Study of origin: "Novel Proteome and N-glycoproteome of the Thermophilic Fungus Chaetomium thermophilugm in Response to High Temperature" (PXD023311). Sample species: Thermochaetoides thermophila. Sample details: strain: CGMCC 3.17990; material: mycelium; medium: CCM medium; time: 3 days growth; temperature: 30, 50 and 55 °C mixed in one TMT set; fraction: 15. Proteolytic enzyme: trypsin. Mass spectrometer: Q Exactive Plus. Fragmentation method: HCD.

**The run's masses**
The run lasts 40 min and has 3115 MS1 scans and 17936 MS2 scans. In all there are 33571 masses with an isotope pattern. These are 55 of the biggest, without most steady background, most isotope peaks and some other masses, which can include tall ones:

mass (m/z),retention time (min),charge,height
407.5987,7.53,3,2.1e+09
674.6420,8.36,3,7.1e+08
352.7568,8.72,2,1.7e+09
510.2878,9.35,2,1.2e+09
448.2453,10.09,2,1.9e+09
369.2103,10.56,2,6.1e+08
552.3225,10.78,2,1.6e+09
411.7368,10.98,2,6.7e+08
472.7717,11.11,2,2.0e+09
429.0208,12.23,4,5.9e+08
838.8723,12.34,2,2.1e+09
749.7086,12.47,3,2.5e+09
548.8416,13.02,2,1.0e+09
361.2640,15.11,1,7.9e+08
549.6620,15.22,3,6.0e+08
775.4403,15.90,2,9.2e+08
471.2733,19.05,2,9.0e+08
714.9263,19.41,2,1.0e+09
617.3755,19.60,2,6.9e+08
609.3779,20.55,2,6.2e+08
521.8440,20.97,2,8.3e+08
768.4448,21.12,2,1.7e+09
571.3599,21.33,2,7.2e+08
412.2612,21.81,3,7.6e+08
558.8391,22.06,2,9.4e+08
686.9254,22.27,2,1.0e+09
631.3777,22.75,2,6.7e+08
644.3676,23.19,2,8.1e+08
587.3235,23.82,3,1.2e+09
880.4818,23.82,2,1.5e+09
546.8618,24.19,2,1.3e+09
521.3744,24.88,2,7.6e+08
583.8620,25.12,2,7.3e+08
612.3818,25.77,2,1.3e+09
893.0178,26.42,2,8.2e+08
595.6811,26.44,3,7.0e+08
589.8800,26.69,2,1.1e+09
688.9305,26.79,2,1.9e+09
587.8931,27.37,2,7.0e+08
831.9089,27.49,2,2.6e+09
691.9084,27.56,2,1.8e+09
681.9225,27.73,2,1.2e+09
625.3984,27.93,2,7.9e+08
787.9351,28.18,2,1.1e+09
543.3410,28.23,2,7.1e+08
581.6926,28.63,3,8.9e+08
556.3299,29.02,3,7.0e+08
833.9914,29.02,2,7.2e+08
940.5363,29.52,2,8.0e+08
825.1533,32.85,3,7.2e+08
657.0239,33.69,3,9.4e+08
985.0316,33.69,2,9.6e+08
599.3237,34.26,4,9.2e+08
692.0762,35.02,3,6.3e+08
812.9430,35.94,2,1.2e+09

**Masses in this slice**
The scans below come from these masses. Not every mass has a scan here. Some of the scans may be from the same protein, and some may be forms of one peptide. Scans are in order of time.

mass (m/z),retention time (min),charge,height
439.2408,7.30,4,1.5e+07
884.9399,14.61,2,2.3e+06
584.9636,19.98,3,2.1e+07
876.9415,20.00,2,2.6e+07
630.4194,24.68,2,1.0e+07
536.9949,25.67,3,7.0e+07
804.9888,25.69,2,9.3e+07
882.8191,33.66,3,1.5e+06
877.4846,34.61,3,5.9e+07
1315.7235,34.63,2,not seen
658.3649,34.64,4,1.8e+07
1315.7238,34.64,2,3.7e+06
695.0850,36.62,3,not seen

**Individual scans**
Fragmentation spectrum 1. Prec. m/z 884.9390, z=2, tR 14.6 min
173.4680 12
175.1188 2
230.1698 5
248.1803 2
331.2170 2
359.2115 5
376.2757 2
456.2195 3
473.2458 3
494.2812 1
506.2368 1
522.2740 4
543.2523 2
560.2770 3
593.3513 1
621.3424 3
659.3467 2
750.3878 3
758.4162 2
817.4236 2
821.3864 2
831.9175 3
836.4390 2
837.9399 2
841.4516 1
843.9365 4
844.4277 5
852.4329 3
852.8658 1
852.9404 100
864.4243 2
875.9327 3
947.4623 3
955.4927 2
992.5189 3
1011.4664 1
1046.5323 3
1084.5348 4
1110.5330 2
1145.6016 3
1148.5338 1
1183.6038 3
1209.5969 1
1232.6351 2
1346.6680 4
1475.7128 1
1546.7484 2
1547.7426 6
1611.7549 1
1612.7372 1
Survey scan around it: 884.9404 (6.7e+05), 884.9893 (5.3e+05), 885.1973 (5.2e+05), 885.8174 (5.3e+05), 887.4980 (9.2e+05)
Interpretation: [TMT6plex]-EYVENM[Oxidation]VVSPSNR
Confidence in the match: 99%
Could also be: none
Fragment matches:
175.1188,y1
473.2458,y4
560.2770,y5
659.3467,y6
758.4162,y7
1148.5338,y10
359.2115,b1
522.2740,b2
621.3424,b3
750.3878,b4
864.4243,b5
1011.4664,b6
1110.5330,b7
1209.5969,b8
456.2195,y4-NH3
543.2523,y5-NH3
841.4516,y8-CH4SO
955.4927,y9-CH4SO
1084.5348,y10-CH4SO
1183.6038,y11-CH4SO
1346.6680,y12-CH4SO
947.4623,b6-CH4SO
1046.5323,b7-CH4SO
1145.6016,b8-CH4SO
1232.6351,b9-CH4SO
331.2170,a1
494.2812,a2
593.3513,a3
836.4390,a5
852.9404,prec-CH4SO(2+)
875.9327,prec-H2O(2+)
230.1698,whole tag

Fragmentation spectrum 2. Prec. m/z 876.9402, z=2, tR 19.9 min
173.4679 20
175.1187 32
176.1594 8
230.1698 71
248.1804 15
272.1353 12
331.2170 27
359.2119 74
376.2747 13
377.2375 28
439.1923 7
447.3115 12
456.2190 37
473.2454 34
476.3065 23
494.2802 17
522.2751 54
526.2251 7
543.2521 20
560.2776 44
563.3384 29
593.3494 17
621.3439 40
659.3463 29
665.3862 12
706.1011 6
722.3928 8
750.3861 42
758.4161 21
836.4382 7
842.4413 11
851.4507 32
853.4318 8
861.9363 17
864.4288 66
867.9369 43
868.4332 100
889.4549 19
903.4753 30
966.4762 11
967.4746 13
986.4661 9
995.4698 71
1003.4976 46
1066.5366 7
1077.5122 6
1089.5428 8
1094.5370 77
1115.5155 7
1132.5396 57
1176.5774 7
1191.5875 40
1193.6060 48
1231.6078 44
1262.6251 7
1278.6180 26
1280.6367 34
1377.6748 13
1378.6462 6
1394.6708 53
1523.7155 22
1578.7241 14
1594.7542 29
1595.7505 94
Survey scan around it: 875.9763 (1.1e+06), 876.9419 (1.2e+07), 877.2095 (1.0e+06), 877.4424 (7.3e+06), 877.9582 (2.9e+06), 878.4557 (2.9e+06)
Relative to scan 1, this peptide measures about 16.00 Da lighter. The peaks in common include scan 1's b3, b4, b5, y1, y4, y5, y6 and y7. Shifted by that mass: that scan's b6 to 995.4698, b7 to 1094.5370, b8 to 1193.6060, y10 to 1132.5396.
Interpretation: [TMT6plex]-EYVENMVVSPSNR
Confidence in the match: 99%
Could also be: none
Fragment matches:
175.1187,y1
473.2454,y4
560.2776,y5
659.3463,y6
758.4161,y7
889.4549,y8
1003.4976,y9
1132.5396,y10
1231.6078,y11
1394.6708,y12
359.2119,b1
522.2751,b2
621.3439,b3
750.3861,b4
864.4288,b5
995.4698,b6
1094.5370,b7
1193.6060,b8
1280.6367,b9
272.1353,y2-NH3
456.2190,y4-NH3
543.2521,y5-NH3
986.4661,y9-NH3
1115.5155,y10-NH3
1077.5122,b7-NH3
1176.5774,b8-NH3
1262.6251,b9-H2O
331.2170,a1
494.2802,a2
593.3494,a3
722.3928,a4
836.4382,a5
967.4746,a6
1066.5366,a7
867.9369,prec-H2O(2+)
868.4332,prec-NH3(2+)
230.1698,whole tag

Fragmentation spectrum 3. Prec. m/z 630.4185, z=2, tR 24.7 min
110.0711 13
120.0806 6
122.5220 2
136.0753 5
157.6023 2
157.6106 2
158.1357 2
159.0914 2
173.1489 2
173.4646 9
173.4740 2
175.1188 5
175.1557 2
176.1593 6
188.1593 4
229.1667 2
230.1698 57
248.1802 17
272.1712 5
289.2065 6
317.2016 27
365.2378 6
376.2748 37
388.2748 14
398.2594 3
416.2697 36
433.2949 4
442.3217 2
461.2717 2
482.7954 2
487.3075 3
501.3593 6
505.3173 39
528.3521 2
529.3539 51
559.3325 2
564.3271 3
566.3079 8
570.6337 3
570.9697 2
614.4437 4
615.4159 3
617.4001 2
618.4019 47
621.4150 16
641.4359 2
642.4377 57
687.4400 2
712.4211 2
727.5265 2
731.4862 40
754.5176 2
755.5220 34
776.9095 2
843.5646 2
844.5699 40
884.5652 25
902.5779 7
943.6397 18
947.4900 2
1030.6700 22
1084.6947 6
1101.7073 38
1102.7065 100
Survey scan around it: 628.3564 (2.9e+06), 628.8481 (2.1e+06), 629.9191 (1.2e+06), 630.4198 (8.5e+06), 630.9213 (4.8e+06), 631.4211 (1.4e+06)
Interpretation: [TMT6plex]-SVLLIEK[TMT6plex]
Confidence in the match: 99%
Could also be: none
Fragment matches:
376.2748,y1
505.3173,y2
618.4019,y3
731.4862,y4
844.5699,y5
943.6397,y6
317.2016,b1
416.2697,b2
529.3539,b3
642.4377,b4
755.5220,b5
884.5652,b6
487.3075,y2-H2O
398.2594,b2-H2O
289.2065,a1
388.2748,a2
501.3593,a3
614.4437,a4
727.5265,a5
621.4150,prec-H2O(2+)
230.1698,whole tag

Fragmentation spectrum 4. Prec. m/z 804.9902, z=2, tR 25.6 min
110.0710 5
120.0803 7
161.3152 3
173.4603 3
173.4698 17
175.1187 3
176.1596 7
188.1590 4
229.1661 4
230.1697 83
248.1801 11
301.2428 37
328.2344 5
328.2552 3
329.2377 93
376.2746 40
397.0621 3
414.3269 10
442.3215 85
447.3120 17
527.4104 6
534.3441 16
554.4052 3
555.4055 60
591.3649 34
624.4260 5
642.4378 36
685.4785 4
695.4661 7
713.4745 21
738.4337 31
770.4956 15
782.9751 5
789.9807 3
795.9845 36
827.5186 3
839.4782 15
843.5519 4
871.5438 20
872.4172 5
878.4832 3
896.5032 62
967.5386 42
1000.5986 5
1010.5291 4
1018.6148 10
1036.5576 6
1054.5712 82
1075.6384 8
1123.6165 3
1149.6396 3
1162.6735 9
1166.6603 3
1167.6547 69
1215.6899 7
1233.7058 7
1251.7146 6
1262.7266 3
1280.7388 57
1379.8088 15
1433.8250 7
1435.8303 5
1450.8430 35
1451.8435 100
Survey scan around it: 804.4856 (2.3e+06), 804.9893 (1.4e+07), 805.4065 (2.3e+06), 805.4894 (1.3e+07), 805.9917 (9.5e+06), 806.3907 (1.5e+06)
Interpretation: [TMT6plex]-VILSAGTFGSAK[TMT6plex]
Confidence in the match: 99%
Could also be: none
Fragment matches:
376.2746,y1
447.3120,y2
534.3441,y3
591.3649,y4
738.4337,y5
839.4782,y6
896.5032,y7
967.5386,y8
1054.5712,y9
1167.6547,y10
1280.7388,y11
329.2377,b1
442.3215,b2
555.4055,b3
642.4378,b4
713.4745,b5
770.4956,b6
871.5438,b7
1018.6148,b8
1075.6384,b9
1162.6735,b10
1233.7058,b11
878.4832,y7-H2O
1036.5576,y9-H2O
1149.6396,y10-H2O
1262.7266,y11-H2O
624.4260,b4-H2O
695.4661,b5-H2O
1000.5986,b8-H2O
1215.6899,b11-H2O
301.2428,a1
414.3269,a2
527.4104,a3
685.4785,a5
843.5519,a7
795.9845,prec-H2O(2+)
120.0803,imm F
230.1697,whole tag

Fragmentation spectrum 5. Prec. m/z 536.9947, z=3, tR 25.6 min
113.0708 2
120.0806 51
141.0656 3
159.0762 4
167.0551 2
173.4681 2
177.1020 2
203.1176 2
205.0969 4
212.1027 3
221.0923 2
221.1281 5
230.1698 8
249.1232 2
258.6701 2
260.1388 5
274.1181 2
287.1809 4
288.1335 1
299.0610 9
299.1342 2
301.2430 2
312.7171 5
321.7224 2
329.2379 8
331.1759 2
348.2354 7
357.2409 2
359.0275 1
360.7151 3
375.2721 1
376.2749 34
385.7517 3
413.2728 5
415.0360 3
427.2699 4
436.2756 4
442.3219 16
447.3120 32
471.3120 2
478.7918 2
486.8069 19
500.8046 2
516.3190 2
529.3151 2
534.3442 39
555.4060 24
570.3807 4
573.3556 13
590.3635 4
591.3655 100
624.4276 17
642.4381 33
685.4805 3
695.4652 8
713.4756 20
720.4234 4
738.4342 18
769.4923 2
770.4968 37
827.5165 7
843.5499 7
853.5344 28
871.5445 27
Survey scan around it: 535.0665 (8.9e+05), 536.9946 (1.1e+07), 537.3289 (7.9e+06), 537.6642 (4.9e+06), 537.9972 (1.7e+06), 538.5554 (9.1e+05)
Same neutral mass as scan 4, at another charge and at about the same time. The peaks in common include that scan's b5, b6, b7, y1, y2, y3, y4 and y5.
Interpretation: [TMT6plex]-VILSAGTFGSAK[TMT6plex]
Confidence in the match: 99%
Could also be: none
Fragment matches:
376.2749,y1
447.3120,y2
534.3442,y3
591.3655,y4
738.4342,y5
329.2379,b1
442.3219,b2
555.4060,b3
642.4381,b4
713.4756,b5
770.4968,b6
871.5445,b7
258.6701,y3-H2O(2+)
573.3556,y4-H2O
287.1809,y4-H2O(2+)
720.4234,y5-H2O
360.7151,y5-H2O(2+)
624.4276,b4-H2O
695.4652,b5-H2O
853.5344,b7-H2O
301.2430,a1
685.4805,a5
843.5499,a7
141.0656,internal-SA-H2O
159.0762,internal-SA
177.1020,internal-FG-CO
205.0969,internal-FG
221.1281,internal-TF-CO
249.1232,internal-TF
120.0806,imm F
230.1698,whole tag

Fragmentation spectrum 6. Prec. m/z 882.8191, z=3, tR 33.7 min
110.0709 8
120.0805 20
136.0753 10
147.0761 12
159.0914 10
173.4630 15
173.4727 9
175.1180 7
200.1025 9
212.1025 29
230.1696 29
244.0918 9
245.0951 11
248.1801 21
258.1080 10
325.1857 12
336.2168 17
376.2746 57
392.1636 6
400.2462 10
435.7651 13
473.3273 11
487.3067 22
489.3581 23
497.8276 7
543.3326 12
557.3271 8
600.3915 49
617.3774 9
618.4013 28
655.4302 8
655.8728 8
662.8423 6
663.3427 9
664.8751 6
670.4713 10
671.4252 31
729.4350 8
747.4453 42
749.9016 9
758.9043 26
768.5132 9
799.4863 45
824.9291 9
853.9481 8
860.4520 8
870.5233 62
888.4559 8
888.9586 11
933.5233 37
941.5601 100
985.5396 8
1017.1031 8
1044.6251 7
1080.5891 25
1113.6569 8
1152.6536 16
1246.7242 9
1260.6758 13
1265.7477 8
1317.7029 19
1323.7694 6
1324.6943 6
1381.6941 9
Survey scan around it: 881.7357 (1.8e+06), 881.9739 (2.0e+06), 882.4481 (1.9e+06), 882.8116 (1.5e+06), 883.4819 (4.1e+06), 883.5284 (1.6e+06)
Interpretation: [TMT6plex]-SGILAQAAPNIGPM[Oxidation]FWEEIK[TMT6plex]
Confidence in the match: 99%
Could also be: none
Fragment matches:
376.2746,y1
489.3581,y2
618.4013,y3
747.4453,y4
933.5233,y5
1080.5891,y6
662.8423,y8(2+)
1381.6941,y9
888.9586,y13(2+)
487.3067,b3
600.3915,b4
671.4252,b5
799.4863,b6
870.5233,b7
941.5601,b8
1152.6536,b10
1265.7477,b11
729.4350,y4-H2O
1260.6758,y8-CH4SO
1317.7029,y9-CH4SO
200.1025,internal-AQ
212.1025,internal-PN
245.0951,internal-PM[Oxidation]
325.1857,internal-PNI
392.1636,internal-PM[Oxidation]F
120.0805,imm F
159.0914,imm W
230.1696,whole tag
663.3427,y8(2+) 13C

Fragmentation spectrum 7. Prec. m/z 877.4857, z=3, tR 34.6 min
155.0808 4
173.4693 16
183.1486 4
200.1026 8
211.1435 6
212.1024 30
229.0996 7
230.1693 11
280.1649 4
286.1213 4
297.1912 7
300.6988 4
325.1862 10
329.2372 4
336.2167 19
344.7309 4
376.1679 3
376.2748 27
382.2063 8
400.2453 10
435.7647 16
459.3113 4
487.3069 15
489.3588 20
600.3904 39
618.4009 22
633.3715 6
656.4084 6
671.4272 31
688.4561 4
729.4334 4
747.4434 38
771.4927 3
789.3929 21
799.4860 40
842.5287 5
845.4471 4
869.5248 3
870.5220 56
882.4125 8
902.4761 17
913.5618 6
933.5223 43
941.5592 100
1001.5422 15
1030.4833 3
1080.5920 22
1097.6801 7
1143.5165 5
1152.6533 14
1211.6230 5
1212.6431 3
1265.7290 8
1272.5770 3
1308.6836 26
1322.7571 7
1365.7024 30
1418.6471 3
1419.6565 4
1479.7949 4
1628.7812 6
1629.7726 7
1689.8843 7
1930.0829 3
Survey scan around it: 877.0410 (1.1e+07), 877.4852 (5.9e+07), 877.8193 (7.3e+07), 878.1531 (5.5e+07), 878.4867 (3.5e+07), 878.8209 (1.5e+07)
Relative to scan 6, the neutral mass is about 16.00 Da lighter. Recurring here: that scan's b10, b11, y1, y2, y3, y4, y5 and y6. Shifted by that mass: scan 6's y9 to 1365.7024.
Interpretation: [TMT6plex]-SGILAQAAPNIGPMFWEEIK[TMT6plex]
Confidence in the match: 99%
Could also be: none
Fragment matches:
376.2748,y1
489.3588,y2
618.4009,y3
747.4434,y4
933.5223,y5
1080.5920,y6
1211.6230,y7
1308.6836,y8
1365.7024,y9
1689.8843,y12
845.4471,y12(2+)
487.3069,b3
600.3904,b4
671.4272,b5
799.4860,b6
870.5220,b7
941.5592,b8
1152.6533,b10
1265.7290,b11
1322.7571,b12
300.6988,y3-H2O(2+)
729.4334,y4-H2O
459.3113,a3
771.4927,a6
842.5287,a7
913.5618,a8
155.0808,internal-GP
200.1026,internal-AQ
212.1024,internal-PN
229.0996,internal-PM
286.1213,internal-GPM
325.1862,internal-PNI
376.1679,internal-PMF
382.2063,internal-PNIG
230.1693,whole tag

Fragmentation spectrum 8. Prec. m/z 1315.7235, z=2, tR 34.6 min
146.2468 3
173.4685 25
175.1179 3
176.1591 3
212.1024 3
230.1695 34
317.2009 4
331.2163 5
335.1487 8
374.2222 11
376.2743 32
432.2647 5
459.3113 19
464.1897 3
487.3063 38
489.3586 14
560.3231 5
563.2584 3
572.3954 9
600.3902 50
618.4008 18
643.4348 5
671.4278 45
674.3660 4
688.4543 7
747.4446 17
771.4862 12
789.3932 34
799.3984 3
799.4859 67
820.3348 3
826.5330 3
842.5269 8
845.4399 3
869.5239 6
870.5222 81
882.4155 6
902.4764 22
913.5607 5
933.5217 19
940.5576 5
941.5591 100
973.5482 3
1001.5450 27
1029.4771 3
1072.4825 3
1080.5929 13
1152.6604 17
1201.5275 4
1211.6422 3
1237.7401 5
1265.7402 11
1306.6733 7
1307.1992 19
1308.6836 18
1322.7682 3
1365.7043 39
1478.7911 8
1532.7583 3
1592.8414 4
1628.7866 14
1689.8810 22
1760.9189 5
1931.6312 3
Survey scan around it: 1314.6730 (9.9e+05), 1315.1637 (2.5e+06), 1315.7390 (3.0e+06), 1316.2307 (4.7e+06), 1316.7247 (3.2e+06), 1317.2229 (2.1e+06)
The same neutral mass as scan 7, in a different charge state and at about the same time. Shared peaks include that scan's y3, y4, y5, y6, y8, y9, y12 and y12(2+).
Interpretation: [TMT6plex]-SGILAQAAPNIGPMFWEEIK[TMT6plex]
Confidence in the match: 99%
Could also be: none
Fragment matches:
376.2743,y1
489.3586,y2
618.4008,y3
747.4446,y4
933.5217,y5
1080.5929,y6
1308.6836,y8
1365.7043,y9
1478.7911,y10
1592.8414,y11
1689.8810,y12
845.4399,y12(2+)
1760.9189,y13
317.2009,b1
374.2222,b2
487.3063,b3
600.3902,b4
671.4278,b5
799.4859,b6
870.5222,b7
941.5591,b8
1152.6604,b10
1265.7402,b11
1322.7682,b12
459.3113,a3
572.3954,a4
643.4348,a5
771.4862,a6
842.5269,a7
913.5607,a8
1237.7401,a11
1307.1992,prec-NH3(2+)
212.1024,internal-PN
820.3348,internal-PMFWEE
230.1695,whole tag

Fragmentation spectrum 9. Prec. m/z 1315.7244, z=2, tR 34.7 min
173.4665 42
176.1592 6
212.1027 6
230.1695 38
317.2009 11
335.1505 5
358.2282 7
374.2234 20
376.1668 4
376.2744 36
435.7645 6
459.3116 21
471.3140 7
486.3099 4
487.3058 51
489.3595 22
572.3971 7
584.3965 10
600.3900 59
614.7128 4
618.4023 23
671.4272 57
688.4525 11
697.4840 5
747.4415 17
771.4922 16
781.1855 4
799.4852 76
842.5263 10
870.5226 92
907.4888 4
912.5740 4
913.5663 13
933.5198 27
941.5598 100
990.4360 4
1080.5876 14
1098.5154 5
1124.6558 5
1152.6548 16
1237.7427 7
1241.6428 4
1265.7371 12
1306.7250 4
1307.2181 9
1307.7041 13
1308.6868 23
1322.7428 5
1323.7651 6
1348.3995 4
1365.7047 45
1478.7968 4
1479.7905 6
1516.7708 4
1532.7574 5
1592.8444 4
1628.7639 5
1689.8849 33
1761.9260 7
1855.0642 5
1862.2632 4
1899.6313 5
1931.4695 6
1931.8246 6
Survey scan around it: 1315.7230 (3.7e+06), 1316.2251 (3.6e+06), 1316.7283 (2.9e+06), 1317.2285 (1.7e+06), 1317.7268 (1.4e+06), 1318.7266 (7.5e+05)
Same neutral mass as scan 7, at another charge and at about the same time. Shared peaks include that scan's y2, y3, y4, y5, y6, y8, y9 and y12.
Interpretation: [TMT6plex]-SGILAQAAPNIGPMFWEEIK[TMT6plex]
Confidence in the match: 99%
Could also be: none
Fragment matches:
376.2744,y1
489.3595,y2
618.4023,y3
747.4415,y4
933.5198,y5
1080.5876,y6
1308.6868,y8
1365.7047,y9
1478.7968,y10
1592.8444,y11
1689.8849,y12
317.2009,b1
374.2234,b2
487.3058,b3
600.3900,b4
671.4272,b5
799.4852,b6
870.5226,b7
941.5598,b8
1152.6548,b10
1265.7371,b11
459.3116,a3
572.3971,a4
771.4922,a6
842.5263,a7
913.5663,a8
1124.6558,a10
1237.7427,a11
1306.7250,prec-H2O(2+)
1307.2181,prec-NH3(2+)
212.1027,internal-PN
376.1668,internal-PMF
230.1695,whole tag
1479.7905,y10 13C

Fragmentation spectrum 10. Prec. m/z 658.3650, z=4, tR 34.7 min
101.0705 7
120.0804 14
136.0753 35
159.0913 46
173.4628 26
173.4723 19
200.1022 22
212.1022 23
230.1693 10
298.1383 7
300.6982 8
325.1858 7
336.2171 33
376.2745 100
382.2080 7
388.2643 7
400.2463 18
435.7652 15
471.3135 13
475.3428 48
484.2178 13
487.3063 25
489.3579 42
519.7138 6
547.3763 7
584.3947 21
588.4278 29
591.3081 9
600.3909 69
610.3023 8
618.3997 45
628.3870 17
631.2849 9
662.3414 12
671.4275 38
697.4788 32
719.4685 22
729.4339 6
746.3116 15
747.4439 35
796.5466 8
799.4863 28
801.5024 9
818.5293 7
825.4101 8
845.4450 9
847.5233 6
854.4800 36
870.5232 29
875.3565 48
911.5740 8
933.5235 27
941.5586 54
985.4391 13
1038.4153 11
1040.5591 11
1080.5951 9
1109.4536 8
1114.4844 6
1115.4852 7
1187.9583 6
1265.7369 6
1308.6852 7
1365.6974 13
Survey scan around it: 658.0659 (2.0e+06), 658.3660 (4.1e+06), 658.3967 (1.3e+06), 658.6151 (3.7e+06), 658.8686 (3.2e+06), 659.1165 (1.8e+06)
The same neutral mass as scan 8, in a different charge state and at about the same time. Shared peaks include that scan's y2, y3, y4, y5, y6, y8, y9 and y12(2+).
Interpretation: [TMT6plex]-SGILAQAAPNIGPMFWEEIK[TMT6plex]
Confidence in the match: 99%
Could also be: none
Fragment matches:
376.2745,y1
489.3579,y2
618.3997,y3
747.4439,y4
933.5235,y5
1080.5951,y6
1308.6852,y8
1365.6974,y9
845.4450,y12(2+)
487.3063,b3
600.3909,b4
671.4275,b5
799.4863,b6
870.5232,b7
941.5586,b8
1265.7369,b11
300.6982,y3-H2O(2+)
729.4339,y4-H2O
200.1022,internal-AQ
212.1022,internal-PN
325.1858,internal-PNI
382.2080,internal-PNIG
610.3023,internal-PNIGPM
101.0705,imm Q
120.0804,imm F
159.0913,imm W
230.1693,whole tag

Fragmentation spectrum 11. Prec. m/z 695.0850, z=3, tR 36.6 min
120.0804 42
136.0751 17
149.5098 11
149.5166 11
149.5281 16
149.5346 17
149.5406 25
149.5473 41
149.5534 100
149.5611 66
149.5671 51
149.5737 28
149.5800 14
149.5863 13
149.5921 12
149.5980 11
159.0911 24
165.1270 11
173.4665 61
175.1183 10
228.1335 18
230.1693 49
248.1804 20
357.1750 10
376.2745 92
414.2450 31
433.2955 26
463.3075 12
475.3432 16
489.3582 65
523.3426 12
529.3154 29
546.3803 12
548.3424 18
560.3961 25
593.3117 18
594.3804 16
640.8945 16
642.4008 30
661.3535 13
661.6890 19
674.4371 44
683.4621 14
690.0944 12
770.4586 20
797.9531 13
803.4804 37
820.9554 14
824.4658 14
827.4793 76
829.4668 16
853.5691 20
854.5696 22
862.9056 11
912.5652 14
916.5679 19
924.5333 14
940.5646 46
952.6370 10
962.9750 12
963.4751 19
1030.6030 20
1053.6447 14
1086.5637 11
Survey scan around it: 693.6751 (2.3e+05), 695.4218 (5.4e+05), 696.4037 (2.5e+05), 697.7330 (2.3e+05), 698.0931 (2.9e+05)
Interpretation: [TMT6plex]-EAVIQGIINLQ[Deamidated]NALK[TMT6plex]
Confidence in the match: 98%
Could also be: none
Fragment matches:
376.2745,y1
489.3582,y2
560.3961,y3
674.4371,y4
803.4804,y5
916.5679,y6
1030.6030,y7
529.3154,b3
642.4008,b4
770.4586,b5
827.4793,b6
940.5646,b7
1053.6447,b8
912.5652,a7
357.1750,internal-NLQ[Deamidated]
230.1693,whole tag

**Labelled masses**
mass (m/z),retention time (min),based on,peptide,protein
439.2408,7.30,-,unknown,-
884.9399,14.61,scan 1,[TMT6plex]-EYVENM[Oxidation]VVSPSNR,Cellobiose dehydrogenase-like protein (G0S434)
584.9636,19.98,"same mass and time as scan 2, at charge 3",[TMT6plex]-EYVENMVVSPSNR,Cellobiose dehydrogenase-like protein (G0S434)
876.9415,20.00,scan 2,[TMT6plex]-EYVENMVVSPSNR,Cellobiose dehydrogenase-like protein (G0S434)
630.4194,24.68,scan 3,[TMT6plex]-SVLLIEK[TMT6plex],Cellobiose dehydrogenase-like protein (G0S434)
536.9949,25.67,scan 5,[TMT6plex]-VILSAGTFGSAK[TMT6plex],Cellobiose dehydrogenase-like protein (G0S434)
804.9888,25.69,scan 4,[TMT6plex]-VILSAGTFGSAK[TMT6plex],Cellobiose dehydrogenase-like protein (G0S434)
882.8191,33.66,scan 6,[TMT6plex]-SGILAQAAPNIGPM[Oxidation]FWEEIK[TMT6plex],Cellobiose dehydrogenase-like protein (G0S434)
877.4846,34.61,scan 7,[TMT6plex]-SGILAQAAPNIGPMFWEEIK[TMT6plex],Cellobiose dehydrogenase-like protein (G0S434)
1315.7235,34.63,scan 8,[TMT6plex]-SGILAQAAPNIGPMFWEEIK[TMT6plex],Cellobiose dehydrogenase-like protein (G0S434)
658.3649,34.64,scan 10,[TMT6plex]-SGILAQAAPNIGPMFWEEIK[TMT6plex],Cellobiose dehydrogenase-like protein (G0S434)
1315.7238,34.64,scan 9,[TMT6plex]-SGILAQAAPNIGPMFWEEIK[TMT6plex],Cellobiose dehydrogenase-like protein (G0S434)
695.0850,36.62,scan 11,[TMT6plex]-EAVIQGIINLQ[Deamidated]NALK[TMT6plex],Cellobiose dehydrogenase-like protein (G0S434)

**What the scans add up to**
- Scans 1, 2, 3, 4, 5, 6, 7, 8, 9, 10 and 11: 5 peptides of Cellobiose dehydrogenase-like protein (CTHT_0022390, G0S434, Chaetomium thermophilum). These scans cover residues 277-283, 499-510, 591-610, 676-690 and 708-720 of its 832 residues.